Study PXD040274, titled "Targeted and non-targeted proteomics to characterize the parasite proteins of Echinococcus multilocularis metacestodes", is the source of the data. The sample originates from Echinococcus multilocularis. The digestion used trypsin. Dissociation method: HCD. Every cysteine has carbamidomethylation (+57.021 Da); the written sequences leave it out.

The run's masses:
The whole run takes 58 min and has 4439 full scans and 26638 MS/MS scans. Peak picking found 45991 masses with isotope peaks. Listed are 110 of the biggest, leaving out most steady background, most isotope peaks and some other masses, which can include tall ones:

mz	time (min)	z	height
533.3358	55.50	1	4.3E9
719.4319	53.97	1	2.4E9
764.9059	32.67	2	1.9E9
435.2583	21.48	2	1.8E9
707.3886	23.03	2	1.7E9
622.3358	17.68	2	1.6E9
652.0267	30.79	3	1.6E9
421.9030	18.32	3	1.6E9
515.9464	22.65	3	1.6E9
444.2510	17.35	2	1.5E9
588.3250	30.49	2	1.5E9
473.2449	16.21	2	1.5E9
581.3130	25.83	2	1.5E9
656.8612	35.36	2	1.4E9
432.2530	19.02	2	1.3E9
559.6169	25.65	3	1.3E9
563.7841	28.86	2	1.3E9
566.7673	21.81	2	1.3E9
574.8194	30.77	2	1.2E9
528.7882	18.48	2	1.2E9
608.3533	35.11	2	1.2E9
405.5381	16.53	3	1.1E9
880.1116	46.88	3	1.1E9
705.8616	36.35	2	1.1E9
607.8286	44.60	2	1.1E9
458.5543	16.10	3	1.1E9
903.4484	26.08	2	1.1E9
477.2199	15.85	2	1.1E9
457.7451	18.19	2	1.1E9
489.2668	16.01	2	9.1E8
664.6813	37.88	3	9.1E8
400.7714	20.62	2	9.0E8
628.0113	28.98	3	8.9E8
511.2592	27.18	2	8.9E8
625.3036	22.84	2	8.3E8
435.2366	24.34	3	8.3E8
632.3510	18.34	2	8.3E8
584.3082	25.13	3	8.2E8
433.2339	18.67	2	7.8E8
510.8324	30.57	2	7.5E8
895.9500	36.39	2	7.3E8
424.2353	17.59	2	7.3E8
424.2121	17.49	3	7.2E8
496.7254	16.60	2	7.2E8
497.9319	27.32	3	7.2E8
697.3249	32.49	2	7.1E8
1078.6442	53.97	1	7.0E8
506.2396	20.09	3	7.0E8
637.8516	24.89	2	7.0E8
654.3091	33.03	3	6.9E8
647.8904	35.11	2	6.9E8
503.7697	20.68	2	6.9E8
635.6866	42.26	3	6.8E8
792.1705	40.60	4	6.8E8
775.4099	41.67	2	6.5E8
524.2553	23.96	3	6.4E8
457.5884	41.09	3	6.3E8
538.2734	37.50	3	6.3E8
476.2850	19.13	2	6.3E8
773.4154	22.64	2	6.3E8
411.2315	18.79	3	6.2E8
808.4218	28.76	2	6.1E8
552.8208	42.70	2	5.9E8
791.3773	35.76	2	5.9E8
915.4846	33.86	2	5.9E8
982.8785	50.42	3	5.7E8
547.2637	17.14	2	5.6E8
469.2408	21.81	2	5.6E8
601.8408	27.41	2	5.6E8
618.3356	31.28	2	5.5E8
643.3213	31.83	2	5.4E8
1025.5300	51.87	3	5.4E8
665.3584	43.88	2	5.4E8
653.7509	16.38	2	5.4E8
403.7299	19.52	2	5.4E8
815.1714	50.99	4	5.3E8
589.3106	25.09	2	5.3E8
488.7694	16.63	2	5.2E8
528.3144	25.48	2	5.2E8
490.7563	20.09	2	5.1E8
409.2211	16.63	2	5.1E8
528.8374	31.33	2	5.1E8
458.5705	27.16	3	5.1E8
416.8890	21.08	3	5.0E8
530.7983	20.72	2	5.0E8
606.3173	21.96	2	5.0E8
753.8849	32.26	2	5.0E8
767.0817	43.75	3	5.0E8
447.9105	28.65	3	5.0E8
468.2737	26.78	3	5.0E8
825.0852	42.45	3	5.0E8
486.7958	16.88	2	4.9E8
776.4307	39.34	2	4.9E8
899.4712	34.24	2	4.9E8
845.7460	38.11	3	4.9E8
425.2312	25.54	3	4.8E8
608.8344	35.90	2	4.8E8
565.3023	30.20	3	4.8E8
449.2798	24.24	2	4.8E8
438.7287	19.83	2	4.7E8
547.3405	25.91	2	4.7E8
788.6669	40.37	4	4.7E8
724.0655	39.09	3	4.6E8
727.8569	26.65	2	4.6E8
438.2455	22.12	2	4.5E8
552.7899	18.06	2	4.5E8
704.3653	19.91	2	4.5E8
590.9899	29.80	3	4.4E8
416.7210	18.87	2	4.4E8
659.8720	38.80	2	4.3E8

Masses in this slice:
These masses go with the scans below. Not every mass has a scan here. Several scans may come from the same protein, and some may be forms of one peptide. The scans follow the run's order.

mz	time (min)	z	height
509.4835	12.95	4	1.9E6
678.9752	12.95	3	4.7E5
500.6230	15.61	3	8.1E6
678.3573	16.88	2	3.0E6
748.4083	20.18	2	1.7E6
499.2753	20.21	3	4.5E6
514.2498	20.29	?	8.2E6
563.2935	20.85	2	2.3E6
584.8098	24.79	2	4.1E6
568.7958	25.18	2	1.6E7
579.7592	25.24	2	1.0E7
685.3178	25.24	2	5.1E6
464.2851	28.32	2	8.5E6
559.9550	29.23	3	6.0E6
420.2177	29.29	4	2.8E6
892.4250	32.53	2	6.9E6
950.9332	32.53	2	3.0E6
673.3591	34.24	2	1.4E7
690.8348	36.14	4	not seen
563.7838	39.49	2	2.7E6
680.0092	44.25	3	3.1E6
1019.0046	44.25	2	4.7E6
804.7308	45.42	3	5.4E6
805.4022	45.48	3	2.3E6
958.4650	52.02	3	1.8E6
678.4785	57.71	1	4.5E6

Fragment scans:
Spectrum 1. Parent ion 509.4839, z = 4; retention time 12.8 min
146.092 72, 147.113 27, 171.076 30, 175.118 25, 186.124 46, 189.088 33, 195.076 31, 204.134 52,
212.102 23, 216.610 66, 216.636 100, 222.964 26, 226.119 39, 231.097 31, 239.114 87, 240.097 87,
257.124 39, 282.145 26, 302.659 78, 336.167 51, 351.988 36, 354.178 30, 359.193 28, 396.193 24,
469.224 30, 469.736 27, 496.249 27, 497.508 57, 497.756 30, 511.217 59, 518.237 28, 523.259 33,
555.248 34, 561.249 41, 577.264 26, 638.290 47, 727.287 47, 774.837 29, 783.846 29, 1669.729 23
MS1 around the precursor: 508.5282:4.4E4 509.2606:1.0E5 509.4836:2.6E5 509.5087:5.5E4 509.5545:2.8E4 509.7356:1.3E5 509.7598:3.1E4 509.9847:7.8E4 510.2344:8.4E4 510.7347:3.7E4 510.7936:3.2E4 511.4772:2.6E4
Suggested sequence: QQPPSNDTDNGKDAAHKDP
ID confidence: highly likely
Peak assignments:
231.097 → y2
239.114 → b2-H2O
240.097 → b2-NH3
257.124 → b2
282.145 → internal-PPS
336.167 → b3-H2O
354.178 → b3
359.193 → y3
469.736 → y9 2+
496.249 → y4
511.217 → internal-PPSND
518.237 → y10-NH3 2+
561.249 → y16 3+
783.846 → y15-H2O 2+

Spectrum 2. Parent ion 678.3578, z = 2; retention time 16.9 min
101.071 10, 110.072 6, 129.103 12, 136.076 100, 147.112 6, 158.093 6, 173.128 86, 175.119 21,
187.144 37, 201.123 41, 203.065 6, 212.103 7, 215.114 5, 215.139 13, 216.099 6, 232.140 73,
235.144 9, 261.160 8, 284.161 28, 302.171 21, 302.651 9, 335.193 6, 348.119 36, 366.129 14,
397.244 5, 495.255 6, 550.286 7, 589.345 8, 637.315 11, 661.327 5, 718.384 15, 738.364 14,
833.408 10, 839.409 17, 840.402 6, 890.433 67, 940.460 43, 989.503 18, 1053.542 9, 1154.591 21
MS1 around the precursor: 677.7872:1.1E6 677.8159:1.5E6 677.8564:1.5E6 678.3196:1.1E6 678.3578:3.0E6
Suggested sequence: TVTITTTSSQSTK at M+1
ID confidence: almost certain
Peak assignments:
101.071 → Q immonium
129.103 → y1-H2O
147.112 → y1
173.128 → a2
201.123 → b2
284.161 → b3-H2O
302.171 → b3
335.193 → y3
397.244 → b4-H2O
550.286 → y5
637.315 → y6
738.364 → y7
839.409 → y8
940.460 → y9
1053.542 → y10
1154.591 → y11

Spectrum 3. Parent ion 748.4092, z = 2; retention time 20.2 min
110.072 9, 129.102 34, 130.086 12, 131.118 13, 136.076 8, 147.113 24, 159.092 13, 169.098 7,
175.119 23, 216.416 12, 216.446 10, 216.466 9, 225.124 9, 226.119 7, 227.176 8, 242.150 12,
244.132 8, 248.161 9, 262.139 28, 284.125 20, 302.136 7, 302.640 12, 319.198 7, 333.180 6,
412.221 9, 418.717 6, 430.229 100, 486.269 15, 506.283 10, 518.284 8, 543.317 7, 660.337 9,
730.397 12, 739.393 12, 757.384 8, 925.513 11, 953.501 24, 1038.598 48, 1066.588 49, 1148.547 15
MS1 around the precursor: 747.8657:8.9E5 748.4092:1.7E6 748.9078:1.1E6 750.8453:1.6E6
Suggested sequence: LTRDPSSPVIPADK
ID confidence: almost certain
Peak assignments:
129.102 → y1-H2O
130.086 → y1-NH3
147.113 → y1
169.098 → internal-PA
244.132 → y2-H2O
262.139 → y2
284.125 → internal-PAD
333.180 → y3
412.221 → y4-H2O
418.717 → b8-H2O 2+
430.229 → y4
486.269 → b4
543.317 → y5
757.384 → b7
925.513 → a9
953.501 → b9
1038.598 → a10
1066.588 → b10

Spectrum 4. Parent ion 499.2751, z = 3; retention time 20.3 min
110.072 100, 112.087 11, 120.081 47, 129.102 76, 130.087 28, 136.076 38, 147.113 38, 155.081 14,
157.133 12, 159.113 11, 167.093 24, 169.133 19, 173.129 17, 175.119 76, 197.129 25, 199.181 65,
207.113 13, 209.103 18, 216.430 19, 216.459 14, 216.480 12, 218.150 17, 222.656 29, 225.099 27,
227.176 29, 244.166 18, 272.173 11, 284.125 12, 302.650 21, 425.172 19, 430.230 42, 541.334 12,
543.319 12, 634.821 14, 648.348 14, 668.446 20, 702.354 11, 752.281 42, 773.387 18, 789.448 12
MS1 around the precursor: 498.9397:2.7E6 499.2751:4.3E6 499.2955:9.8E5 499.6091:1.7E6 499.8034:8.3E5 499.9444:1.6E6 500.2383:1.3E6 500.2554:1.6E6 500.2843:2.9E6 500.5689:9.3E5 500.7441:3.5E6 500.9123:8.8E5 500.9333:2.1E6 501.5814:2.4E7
The same neutral mass as scan 3, in a different charge state and at about the same time. Shared peaks include scan 3's y1, y4 and y5.
Suggested sequence: LTRDPSSPVIPADK
ID confidence: highly likely
Peak assignments:
112.087 → R-NH3 immonium
129.102 → y1-H2O
130.087 → y1-NH3
147.113 → y1
167.093 → y3 2+
197.129 → b2-H2O
430.230 → y4
543.319 → y5

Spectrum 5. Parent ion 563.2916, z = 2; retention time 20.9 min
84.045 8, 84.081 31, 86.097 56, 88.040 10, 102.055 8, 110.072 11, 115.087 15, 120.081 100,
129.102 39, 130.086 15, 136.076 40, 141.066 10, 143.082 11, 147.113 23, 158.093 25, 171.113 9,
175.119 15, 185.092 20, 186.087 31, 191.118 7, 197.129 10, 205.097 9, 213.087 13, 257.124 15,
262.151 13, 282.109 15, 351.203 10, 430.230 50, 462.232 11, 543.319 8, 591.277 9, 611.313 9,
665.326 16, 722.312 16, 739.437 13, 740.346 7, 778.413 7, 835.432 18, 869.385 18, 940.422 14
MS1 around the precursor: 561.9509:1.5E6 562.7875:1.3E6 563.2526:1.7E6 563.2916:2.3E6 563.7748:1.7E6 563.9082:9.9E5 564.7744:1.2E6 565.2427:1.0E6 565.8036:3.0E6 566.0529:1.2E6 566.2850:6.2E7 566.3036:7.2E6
Relative to scan 4, the neutral mass is about 370.23 Da lighter. The peaks in common include scan 4's y1, y4 and y5.
Suggested sequence: DPSSPVIPADK
ID confidence: highly likely
Peak assignments:
84.081 → K-NH3 immonium
86.097 → L/I immonium
88.040 → a1
129.102 → y1-H2O
130.086 → y1-NH3
147.113 → y1
185.092 → a2
213.087 → b2
282.109 → b3-H2O
430.230 → y4
543.319 → y5
739.437 → y7
Looks chimeric with: AAFGLANEGFK, charge 2, m/z 562.79; its peaks: b2 143.082, y3 351.203, y6 665.326, y7 778.413, y8 835.432

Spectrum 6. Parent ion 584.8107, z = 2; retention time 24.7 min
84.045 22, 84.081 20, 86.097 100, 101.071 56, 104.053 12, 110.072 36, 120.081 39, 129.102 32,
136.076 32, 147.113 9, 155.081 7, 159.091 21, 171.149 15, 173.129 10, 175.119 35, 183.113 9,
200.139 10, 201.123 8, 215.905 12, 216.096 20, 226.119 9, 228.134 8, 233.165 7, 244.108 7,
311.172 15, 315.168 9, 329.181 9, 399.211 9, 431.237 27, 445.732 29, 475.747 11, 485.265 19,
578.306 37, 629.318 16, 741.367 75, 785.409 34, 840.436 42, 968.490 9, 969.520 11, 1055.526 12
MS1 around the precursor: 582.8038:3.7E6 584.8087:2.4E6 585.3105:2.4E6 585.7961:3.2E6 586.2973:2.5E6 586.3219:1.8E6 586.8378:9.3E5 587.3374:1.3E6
Suggested sequence: ISQVYFGAQR
ID confidence: almost certain
Peak assignments:
84.045 → Q-NH3 immonium
86.097 → L/I immonium
101.071 → Q immonium
120.081 → F immonium
136.076 → Y immonium
173.129 → a2
175.119 → y1
183.113 → b2-H2O
200.139 → internal-QV-CO
201.123 → b2
216.096 → internal-SQ
228.134 → internal-QV
311.172 → b3-H2O
315.168 → internal-SQV
329.181 → b3
431.237 → y4
578.306 → y5
741.367 → y6
840.436 → y7
968.490 → y8
1055.526 → y9

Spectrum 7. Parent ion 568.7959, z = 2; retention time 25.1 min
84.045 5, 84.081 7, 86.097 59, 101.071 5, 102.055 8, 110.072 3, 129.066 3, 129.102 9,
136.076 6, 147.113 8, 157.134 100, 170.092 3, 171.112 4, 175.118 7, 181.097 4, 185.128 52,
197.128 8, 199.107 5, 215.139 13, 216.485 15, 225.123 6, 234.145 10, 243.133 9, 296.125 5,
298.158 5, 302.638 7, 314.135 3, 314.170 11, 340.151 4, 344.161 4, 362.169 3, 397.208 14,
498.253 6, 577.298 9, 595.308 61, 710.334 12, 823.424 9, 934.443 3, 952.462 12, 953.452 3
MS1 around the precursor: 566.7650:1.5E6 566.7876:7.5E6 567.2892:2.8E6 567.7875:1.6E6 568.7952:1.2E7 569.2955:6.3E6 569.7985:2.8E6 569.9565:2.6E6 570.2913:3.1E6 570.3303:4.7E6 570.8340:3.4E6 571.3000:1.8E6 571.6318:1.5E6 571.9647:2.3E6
Suggested sequence: ALEIDPTYSK
ID confidence: almost certain
Peak assignments:
84.045 → E-H2O immonium
84.081 → K-NH3 immonium
86.097 → L/I immonium
102.055 → E immonium
129.102 → y1-H2O
136.076 → Y immonium
147.113 → y1
157.134 → a2
171.112 → internal-PT-CO
181.097 → internal-PT-H2O
185.128 → b2
199.107 → internal-PT
215.139 → internal-LE-CO
225.123 → internal-LE-H2O
234.145 → y2
243.133 → internal-LE
296.125 → internal-DPT-H2O
298.158 → y5 2+
314.135 → internal-DPT
314.170 → b3
344.161 → internal-PTY-H2O
362.169 → internal-PTY
397.208 → y3
498.253 → y4
577.298 → y5-H2O
595.308 → y5
710.334 → y6
823.424 → y7
934.443 → y8-H2O
952.462 → y8

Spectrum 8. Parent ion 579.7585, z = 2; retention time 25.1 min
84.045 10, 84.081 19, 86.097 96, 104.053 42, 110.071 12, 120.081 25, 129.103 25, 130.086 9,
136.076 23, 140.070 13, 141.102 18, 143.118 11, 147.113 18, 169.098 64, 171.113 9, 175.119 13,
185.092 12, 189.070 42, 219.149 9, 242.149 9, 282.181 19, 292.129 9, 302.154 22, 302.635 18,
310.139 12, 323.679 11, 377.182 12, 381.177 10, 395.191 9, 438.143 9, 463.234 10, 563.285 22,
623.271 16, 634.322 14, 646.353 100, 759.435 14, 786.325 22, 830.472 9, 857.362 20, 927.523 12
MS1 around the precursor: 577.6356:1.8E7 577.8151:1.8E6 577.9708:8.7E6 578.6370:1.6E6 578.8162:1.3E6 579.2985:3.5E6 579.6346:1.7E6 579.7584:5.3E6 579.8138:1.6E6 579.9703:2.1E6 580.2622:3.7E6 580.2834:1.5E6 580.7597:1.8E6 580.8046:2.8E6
Suggested sequence: MGLAYCNMAK
ID confidence: almost certain
Peak assignments:
84.081 → K-NH3 immonium
86.097 → L/I immonium
104.053 → M immonium
129.103 → y1-H2O
130.086 → y1-NH3
136.076 → Y immonium
147.113 → y1
189.070 → b2
242.149 → internal-GLA
302.154 → b3
438.143 → internal-YCN
463.234 → y4
623.271 → y5
786.325 → y6
857.362 → y7

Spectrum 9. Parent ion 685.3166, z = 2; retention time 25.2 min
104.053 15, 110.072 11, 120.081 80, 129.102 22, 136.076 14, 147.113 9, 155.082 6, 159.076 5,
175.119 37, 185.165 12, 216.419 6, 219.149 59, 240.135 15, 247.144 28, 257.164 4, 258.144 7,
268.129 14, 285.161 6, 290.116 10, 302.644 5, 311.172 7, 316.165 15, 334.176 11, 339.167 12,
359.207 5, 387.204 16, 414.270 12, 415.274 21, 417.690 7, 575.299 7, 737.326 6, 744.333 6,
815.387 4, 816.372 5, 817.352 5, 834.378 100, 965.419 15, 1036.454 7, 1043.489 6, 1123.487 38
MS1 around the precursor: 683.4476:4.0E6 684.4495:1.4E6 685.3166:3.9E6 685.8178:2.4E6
Suggested sequence: FVSAMPSTCVDR
ID confidence: almost certain
Peak assignments:
104.053 → M immonium
120.081 → F immonium
159.076 → internal-SA
175.119 → y1
219.149 → a2
240.135 → internal-VSA-H2O
247.144 → b2
258.144 → internal-VSA
290.116 → internal-SAM
316.165 → b3-H2O
334.176 → b3
387.204 → b4-H2O
417.690 → y7 2+
737.326 → y6
816.372 → y7-H2O
817.352 → y7-NH3
834.378 → y7
965.419 → y8
1036.454 → y9
1123.487 → y10

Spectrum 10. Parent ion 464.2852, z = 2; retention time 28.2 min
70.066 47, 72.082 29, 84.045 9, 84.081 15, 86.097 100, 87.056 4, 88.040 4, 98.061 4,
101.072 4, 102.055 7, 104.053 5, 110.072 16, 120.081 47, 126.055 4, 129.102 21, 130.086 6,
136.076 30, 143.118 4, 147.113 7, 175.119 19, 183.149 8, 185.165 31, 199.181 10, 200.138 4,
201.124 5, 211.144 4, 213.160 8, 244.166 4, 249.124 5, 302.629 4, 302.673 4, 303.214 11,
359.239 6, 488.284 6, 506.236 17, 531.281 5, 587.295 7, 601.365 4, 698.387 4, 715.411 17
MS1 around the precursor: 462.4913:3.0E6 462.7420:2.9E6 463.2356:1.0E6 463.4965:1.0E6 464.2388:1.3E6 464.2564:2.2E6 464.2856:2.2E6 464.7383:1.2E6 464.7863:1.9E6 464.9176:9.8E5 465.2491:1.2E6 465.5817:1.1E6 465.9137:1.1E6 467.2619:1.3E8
Suggested sequence: LVNLELAR
ID confidence: almost certain
Peak assignments:
72.082 → V immonium
84.045 → E-H2O immonium
86.097 → L/I immonium
87.056 → N immonium
102.055 → E immonium
175.119 → y1
185.165 → a2
213.160 → b2
359.239 → y3
488.284 → y4
601.365 → y5
698.387 → y6-NH3
715.411 → y6

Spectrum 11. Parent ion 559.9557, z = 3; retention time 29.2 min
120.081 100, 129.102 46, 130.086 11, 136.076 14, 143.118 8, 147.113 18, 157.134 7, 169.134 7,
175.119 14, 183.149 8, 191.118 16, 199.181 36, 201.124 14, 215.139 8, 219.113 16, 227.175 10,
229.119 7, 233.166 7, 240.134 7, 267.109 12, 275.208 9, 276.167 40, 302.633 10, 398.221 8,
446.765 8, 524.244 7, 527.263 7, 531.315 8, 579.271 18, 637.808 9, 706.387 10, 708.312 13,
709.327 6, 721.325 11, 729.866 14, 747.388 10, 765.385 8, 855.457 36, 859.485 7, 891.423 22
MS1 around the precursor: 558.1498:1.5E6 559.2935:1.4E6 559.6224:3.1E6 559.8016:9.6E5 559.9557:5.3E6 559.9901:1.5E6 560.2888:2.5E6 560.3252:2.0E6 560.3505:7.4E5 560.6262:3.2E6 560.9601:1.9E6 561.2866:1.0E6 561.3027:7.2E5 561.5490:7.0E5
Suggested sequence: FIHEISGFDDLEKK
ID confidence: highly likely
Peak assignments:
120.081 → F immonium
129.102 → y1-H2O
130.086 → y1-NH3
147.113 → y1
233.166 → a2
275.208 → y2
398.221 → b3
527.263 → b4
637.808 → b11 2+
747.388 → y6

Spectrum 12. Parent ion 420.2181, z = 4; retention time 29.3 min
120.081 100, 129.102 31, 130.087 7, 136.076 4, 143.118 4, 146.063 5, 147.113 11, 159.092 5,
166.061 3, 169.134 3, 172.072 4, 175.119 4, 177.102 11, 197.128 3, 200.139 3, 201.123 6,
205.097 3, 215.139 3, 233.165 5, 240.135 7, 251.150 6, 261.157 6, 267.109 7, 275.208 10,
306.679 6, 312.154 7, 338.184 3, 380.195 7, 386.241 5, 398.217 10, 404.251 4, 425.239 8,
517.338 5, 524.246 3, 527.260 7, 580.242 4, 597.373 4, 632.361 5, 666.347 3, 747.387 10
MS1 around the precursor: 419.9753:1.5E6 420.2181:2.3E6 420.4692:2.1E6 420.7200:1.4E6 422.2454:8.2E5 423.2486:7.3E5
Same neutral mass as scan 11, at another charge and at about the same time. Recurring here: that scan's b3, b4, y1, y2 and y6.
Suggested sequence: FIHEISGFDDLEKK
ID confidence: almost certain
Peak assignments:
120.081 → F immonium
129.102 → y1-H2O
130.087 → y1-NH3
147.113 → y1
177.102 → internal-GF-CO
201.123 → internal-IS
205.097 → internal-GF
233.165 → a2
251.150 → internal-IH
261.157 → b2
267.109 → internal-HE
275.208 → y2
380.195 → internal-IHE
386.241 → y3-H2O
398.217 → b3
404.251 → y3
517.338 → y4
527.260 → b4
632.361 → y5
747.387 → y6

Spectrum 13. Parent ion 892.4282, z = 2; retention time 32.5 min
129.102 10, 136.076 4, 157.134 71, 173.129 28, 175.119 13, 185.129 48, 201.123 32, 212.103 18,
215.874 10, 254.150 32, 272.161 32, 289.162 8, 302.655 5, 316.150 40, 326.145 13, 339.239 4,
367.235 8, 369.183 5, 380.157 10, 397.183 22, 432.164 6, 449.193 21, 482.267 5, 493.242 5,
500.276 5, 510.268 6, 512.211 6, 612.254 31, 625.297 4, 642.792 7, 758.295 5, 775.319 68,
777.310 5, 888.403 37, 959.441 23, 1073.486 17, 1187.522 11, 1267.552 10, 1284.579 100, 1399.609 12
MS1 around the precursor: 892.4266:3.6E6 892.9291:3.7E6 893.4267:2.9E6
Suggested sequence: AISLDPNNAIYYCNR
ID confidence: almost certain
Peak assignments:
136.076 → Y immonium
157.134 → a2
173.129 → internal-IS-CO
175.119 → y1
185.129 → b2
201.123 → internal-IS
212.103 → internal-PN
254.150 → b3-H2O
272.161 → b3
289.162 → y2
316.150 → internal-SLD
326.145 → internal-PNN
367.235 → b4-H2O
397.183 → internal-PNNA
432.164 → y3-NH3
449.193 → y3
500.276 → b5
510.268 → internal-PNNAI
612.254 → y4
642.792 → y10 2+
758.295 → y5-NH3
775.319 → y5
888.403 → y6
959.441 → y7
1073.486 → y8
1187.522 → y9
1267.552 → y10-NH3
1284.579 → y10
1399.609 → y11

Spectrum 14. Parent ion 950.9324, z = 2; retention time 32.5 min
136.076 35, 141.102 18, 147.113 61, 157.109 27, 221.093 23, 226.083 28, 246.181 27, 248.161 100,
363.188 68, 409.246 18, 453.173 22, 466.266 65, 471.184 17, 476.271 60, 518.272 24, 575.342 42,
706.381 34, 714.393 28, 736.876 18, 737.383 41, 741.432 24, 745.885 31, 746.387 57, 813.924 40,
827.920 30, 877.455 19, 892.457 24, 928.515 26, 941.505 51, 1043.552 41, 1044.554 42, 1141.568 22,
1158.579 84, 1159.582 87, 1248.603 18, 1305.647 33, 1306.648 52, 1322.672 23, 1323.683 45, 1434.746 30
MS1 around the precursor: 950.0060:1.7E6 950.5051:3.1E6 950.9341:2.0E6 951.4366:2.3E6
Suggested sequence: ENSGTYNNQWMVIDTK at M+1
ID confidence: almost certain
Peak assignments:
136.076 → Y immonium
147.113 → y1
226.083 → b2-H2O
248.161 → y2
363.188 → y3
471.184 → b5-H2O
476.271 → y4
575.342 → y5
706.381 → y6
892.457 → y7
1248.603 → y10

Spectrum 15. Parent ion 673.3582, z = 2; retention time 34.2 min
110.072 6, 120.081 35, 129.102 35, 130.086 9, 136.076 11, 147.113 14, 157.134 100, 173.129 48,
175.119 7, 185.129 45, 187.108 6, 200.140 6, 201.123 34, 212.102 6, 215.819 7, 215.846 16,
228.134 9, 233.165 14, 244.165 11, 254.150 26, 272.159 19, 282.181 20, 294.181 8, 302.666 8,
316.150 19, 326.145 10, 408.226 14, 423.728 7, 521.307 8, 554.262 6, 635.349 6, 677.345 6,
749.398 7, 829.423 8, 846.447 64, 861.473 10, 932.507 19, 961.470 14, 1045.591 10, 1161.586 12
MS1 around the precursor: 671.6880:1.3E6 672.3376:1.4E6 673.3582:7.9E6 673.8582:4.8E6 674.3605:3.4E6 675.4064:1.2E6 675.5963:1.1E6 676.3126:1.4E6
Suggested sequence: AISLDPNNLNFK
ID confidence: almost certain
Peak assignments:
120.081 → F immonium
129.102 → y1-H2O
130.086 → y1-NH3
147.113 → y1
157.134 → a2
173.129 → internal-IS-CO
185.129 → b2
200.140 → internal-NL-CO
201.123 → internal-IS
212.102 → internal-PN
228.134 → internal-NL
244.165 → a3
254.150 → b3-H2O
272.159 → b3
294.181 → y2
316.150 → internal-SLD
326.145 → internal-PNN
408.226 → y3
423.728 → y7 2+
521.307 → y4
635.349 → y5
749.398 → y6
829.423 → y7-NH3
846.447 → y7
961.470 → y8
1161.586 → y10

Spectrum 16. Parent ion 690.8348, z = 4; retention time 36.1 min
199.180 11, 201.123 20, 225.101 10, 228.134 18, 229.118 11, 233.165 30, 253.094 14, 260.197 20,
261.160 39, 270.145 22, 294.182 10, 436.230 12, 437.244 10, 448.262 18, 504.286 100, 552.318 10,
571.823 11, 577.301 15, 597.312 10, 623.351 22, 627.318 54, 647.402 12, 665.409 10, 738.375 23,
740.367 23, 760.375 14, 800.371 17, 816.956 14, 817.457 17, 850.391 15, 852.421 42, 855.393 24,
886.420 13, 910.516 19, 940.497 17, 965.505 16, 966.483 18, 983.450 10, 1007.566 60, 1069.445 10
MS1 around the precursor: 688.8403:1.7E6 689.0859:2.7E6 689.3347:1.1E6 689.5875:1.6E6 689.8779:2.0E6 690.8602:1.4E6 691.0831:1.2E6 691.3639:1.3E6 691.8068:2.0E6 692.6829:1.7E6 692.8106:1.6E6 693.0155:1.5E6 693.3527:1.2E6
Suggested sequence: LAPDHKDIFISHDTWQDYEGMLK at M+1
ID confidence: highly likely
Peak assignments:
260.197 → y2
448.262 → y4
577.301 → y5
740.367 → y6
855.393 → y7
983.450 → y8

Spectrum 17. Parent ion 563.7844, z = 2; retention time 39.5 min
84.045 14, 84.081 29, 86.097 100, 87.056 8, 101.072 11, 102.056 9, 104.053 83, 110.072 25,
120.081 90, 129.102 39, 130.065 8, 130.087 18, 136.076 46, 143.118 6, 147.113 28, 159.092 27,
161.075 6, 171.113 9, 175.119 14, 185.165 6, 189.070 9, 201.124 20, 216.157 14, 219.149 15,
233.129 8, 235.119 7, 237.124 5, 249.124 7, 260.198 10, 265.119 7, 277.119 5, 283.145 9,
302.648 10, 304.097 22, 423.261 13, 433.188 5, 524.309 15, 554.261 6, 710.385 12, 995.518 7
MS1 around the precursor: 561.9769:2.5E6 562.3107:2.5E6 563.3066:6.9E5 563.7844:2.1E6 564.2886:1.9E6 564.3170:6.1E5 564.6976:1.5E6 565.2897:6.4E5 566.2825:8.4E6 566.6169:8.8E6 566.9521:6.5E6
Suggested sequence: MGDLWTYLK
ID confidence: almost certain
Peak assignments:
84.081 → K-NH3 immonium
86.097 → L/I immonium
104.053 → M immonium
129.102 → y1-H2O
130.087 → y1-NH3
136.076 → Y immonium
147.113 → y1
159.092 → W immonium
161.075 → a2
189.070 → b2
237.124 → internal-TY-CO
260.198 → y2
265.119 → internal-TY
304.097 → b3
423.261 → y3
524.309 → y4
710.385 → y5
995.518 → y8

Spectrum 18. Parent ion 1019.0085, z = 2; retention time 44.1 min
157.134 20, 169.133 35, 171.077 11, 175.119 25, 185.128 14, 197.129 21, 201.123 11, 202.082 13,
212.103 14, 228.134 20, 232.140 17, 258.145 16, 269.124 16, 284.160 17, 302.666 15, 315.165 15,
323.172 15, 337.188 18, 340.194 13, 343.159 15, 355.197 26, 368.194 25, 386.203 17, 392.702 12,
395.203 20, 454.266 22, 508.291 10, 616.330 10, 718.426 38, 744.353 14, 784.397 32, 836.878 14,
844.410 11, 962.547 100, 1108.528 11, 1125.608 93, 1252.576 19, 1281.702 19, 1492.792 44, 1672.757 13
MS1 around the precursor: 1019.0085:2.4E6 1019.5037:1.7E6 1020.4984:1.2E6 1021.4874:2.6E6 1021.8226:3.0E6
Suggested sequence: SDLNDPNGVYPFPLLGYR
ID confidence: highly likely
Peak assignments:
175.119 → y1
269.124 → internal-PNG
343.159 → internal-DLN
368.194 → internal-PNGV
395.203 → y3
508.291 → y4
718.426 → y6
962.547 → y8
1125.608 → y9
1281.702 → y11
1492.792 → y13

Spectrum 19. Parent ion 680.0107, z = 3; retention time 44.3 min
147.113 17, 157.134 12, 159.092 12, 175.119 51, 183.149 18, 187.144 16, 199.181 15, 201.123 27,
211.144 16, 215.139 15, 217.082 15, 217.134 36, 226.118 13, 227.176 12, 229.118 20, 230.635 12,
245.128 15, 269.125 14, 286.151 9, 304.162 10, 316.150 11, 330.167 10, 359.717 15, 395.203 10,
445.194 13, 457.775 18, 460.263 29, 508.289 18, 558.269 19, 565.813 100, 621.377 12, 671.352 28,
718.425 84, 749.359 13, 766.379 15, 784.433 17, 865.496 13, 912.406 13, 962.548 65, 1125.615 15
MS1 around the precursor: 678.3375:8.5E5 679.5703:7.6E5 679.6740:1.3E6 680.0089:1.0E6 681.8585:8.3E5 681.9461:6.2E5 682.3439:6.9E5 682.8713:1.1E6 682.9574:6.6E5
Suggested sequence: SDLNDPNGVYPFPLLGYR at M+1
ID confidence: almost certain
Peak assignments:
175.119 → y1
269.125 → internal-PNG
316.150 → b3
359.717 → y6 2+
395.203 → y3
508.289 → y4
621.377 → y5
718.425 → y6
865.496 → y7
912.406 → b9
962.548 → y8
1125.615 → y9

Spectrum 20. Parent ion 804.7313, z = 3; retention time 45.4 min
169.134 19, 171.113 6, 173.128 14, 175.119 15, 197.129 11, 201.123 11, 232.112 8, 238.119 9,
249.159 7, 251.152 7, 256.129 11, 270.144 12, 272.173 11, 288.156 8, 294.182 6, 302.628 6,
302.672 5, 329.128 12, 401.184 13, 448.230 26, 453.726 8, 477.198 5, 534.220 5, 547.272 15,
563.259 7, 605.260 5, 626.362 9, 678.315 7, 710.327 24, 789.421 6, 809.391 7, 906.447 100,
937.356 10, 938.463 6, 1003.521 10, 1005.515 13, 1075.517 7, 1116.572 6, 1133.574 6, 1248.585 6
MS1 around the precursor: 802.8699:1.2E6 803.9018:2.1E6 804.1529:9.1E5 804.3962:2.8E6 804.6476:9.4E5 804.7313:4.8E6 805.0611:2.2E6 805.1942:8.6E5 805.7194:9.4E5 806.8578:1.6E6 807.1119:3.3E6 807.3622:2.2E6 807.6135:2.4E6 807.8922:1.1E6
Suggested sequence: SLSMIAAAGPTYDQVPVFDWSR at M+1
ID confidence: almost certain
Peak assignments:
169.134 → internal-VP-CO
173.128 → a2
175.119 → y1
197.129 → internal-VP
201.123 → b2
238.119 → internal-GPT-H2O
256.129 → internal-GPT
270.144 → b3-H2O
288.156 → b3
401.184 → b4-H2O
448.230 → y3
453.726 → y7 2+
477.198 → internal-PTYD
563.259 → y4
605.260 → internal-PTYDQ
710.327 → y5
809.391 → y6
906.447 → y7
1005.515 → y8
1133.574 → y9

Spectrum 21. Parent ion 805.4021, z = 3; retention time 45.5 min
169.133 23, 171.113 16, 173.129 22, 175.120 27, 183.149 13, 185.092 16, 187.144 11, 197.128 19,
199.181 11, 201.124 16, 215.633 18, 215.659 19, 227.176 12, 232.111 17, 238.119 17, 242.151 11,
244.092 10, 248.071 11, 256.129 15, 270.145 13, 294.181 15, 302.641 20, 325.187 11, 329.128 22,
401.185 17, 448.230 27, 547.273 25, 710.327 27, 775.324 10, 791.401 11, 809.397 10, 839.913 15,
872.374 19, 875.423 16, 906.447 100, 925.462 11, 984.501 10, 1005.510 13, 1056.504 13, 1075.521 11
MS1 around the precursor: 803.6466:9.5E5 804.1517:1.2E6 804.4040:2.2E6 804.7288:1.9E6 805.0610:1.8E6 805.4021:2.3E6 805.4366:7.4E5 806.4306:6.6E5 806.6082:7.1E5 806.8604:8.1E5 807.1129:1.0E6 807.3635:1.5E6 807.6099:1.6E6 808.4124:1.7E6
Suggested sequence: SLSMIAAAGPTYDQVPVFDWSR at M+3
ID confidence: highly likely
Peak assignments:
173.129 → a2
175.120 → y1
201.124 → b2
238.119 → internal-GPT-H2O
256.129 → internal-GPT
270.145 → b3-H2O
325.187 → internal-QVP
401.185 → b4-H2O
448.230 → y3
710.327 → y5
809.397 → y6
906.447 → y7
1005.510 → y8

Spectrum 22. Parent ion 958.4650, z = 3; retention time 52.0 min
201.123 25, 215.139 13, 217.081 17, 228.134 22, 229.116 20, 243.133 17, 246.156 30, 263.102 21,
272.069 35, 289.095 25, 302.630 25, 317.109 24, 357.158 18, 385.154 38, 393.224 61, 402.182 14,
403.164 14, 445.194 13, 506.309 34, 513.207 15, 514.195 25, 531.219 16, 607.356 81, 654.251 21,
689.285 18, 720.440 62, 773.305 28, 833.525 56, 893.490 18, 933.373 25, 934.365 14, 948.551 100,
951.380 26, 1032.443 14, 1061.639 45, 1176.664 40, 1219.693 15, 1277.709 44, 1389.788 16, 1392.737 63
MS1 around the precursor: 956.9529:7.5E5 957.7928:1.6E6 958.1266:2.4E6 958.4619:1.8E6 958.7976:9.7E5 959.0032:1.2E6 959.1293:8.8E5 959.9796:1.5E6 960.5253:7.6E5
Suggested sequence: QCIESAFDVSDNLDTDIDLLTLFAR at M+2
ID confidence: almost certain
Peak assignments:
201.123 → internal-LD-CO
215.139 → internal-LT
217.081 → internal-ES
228.134 → internal-NL
229.116 → internal-LD
243.133 → internal-IE
246.156 → y2
263.102 → internal-FD
272.069 → b2-NH3
289.095 → b2
317.109 → internal-SDN
385.154 → b3-NH3
393.224 → y3
402.182 → b3
403.164 → internal-CIE
445.194 → internal-LDTD
506.309 → y4
513.207 → b4-H2O
514.195 → b4-NH3
531.219 → b4
607.356 → y5
689.285 → b6
720.440 → y6
833.525 → y7
933.373 → b8-H2O
934.365 → b8-NH3
948.551 → y8
951.380 → b8
1032.443 → b9-H2O
1061.639 → y9
1176.664 → y10
1277.709 → y11
1392.737 → y12

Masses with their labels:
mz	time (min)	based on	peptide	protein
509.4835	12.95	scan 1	QQPPSNDTDNGKDAAHKDP	Small glutamine rich tetratricopeptide (A0A068XXC1)
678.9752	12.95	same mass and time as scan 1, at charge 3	QQPPSNDTDNGKDAAHKDP	Small glutamine rich tetratricopeptide (A0A068XXC1)
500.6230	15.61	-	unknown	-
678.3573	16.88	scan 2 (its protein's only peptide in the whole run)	TVTITTTSSQSTK at M+1	Clathrin interactor 1 (A0A087VYV0) (rests on one peptide)
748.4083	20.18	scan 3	LTRDPSSPVIPADK	Phospholipase B-like (A0A087W0Z8)
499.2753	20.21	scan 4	LTRDPSSPVIPADK	Phospholipase B-like (A0A087W0Z8)
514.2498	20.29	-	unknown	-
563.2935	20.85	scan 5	DPSSPVIPADK	Phospholipase B-like (A0A087W0Z8)
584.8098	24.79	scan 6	ISQVYFGAQR	Golgi to er traffic protein 4 (A0A068Y8L4)
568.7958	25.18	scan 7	ALEIDPTYSK	Small glutamine rich tetratricopeptide (A0A068XXC1)
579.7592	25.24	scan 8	MGLAYCNMAK	Small glutamine rich tetratricopeptide (A0A068XXC1)
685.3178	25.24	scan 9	FVSAMPSTCVDR	Golgi to er traffic protein 4 (A0A068Y8L4)
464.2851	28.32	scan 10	LVNLELAR	Phospholipase B-like (A0A087W0Z8)
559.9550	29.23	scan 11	FIHEISGFDDLEKK	Phospholipase B-like (A0A087W0Z8)
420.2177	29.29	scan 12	FIHEISGFDDLEKK	Phospholipase B-like (A0A087W0Z8)
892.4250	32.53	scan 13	AISLDPNNAIYYCNR	Small glutamine rich tetratricopeptide (A0A068XXC1)
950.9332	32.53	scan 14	ENSGTYNNQWMVIDTK at M+1	Phospholipase B-like (A0A087W0Z8)
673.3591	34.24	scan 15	AISLDPNNLNFK	Small glutamine rich tetratricopeptide (A0A068XXC1)
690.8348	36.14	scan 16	LAPDHKDIFISHDTWQDYEGMLK at M+1	Phospholipase B-like (A0A087W0Z8)
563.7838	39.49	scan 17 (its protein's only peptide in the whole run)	MGDLWTYLK	Expressed protein (A0A068YIR5) (rests on one peptide)
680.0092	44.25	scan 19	SDLNDPNGVYPFPLLGYR at M+1	Phospholipase B-like (A0A087W0Z8)
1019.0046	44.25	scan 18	SDLNDPNGVYPFPLLGYR	Phospholipase B-like (A0A087W0Z8)
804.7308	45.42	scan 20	SLSMIAAAGPTYDQVPVFDWSR at M+1	Phospholipase B-like (A0A087W0Z8)
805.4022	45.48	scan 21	SLSMIAAAGPTYDQVPVFDWSR at M+3	Phospholipase B-like (A0A087W0Z8)
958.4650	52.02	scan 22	QCIESAFDVSDNLDTDIDLLTLFAR at M+2	Small glutamine rich tetratricopeptide (A0A068XXC1)
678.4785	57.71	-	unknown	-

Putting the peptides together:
- Scans 1, 7, 8, 13, 15 and 22: 6 peptides of Small glutamine rich tetratricopeptide (EmuJ_000428500, A0A068XXC1). These scans cover residues 39-63, 109-123, 143-152, 157-166, 177-188 and 306-324 of its 324 residues.
- Scans 3, 4, 5, 10, 11, 12, 14, 16, 18, 19, 20 and 21: 8 peptides of Phospholipase B-like (EmuJ_000220500, A0A087W0Z8). These scans cover residues 240-262, 273-286, 361-376, 425-438, 500-517 and 526-555 of its 597 residues.
- Scans 6 and 9: 2 peptides of Golgi to er traffic protein 4 (EmuJ_000874200, A0A068Y8L4). These scans cover residues 90-101 and 258-267 of its 314 residues.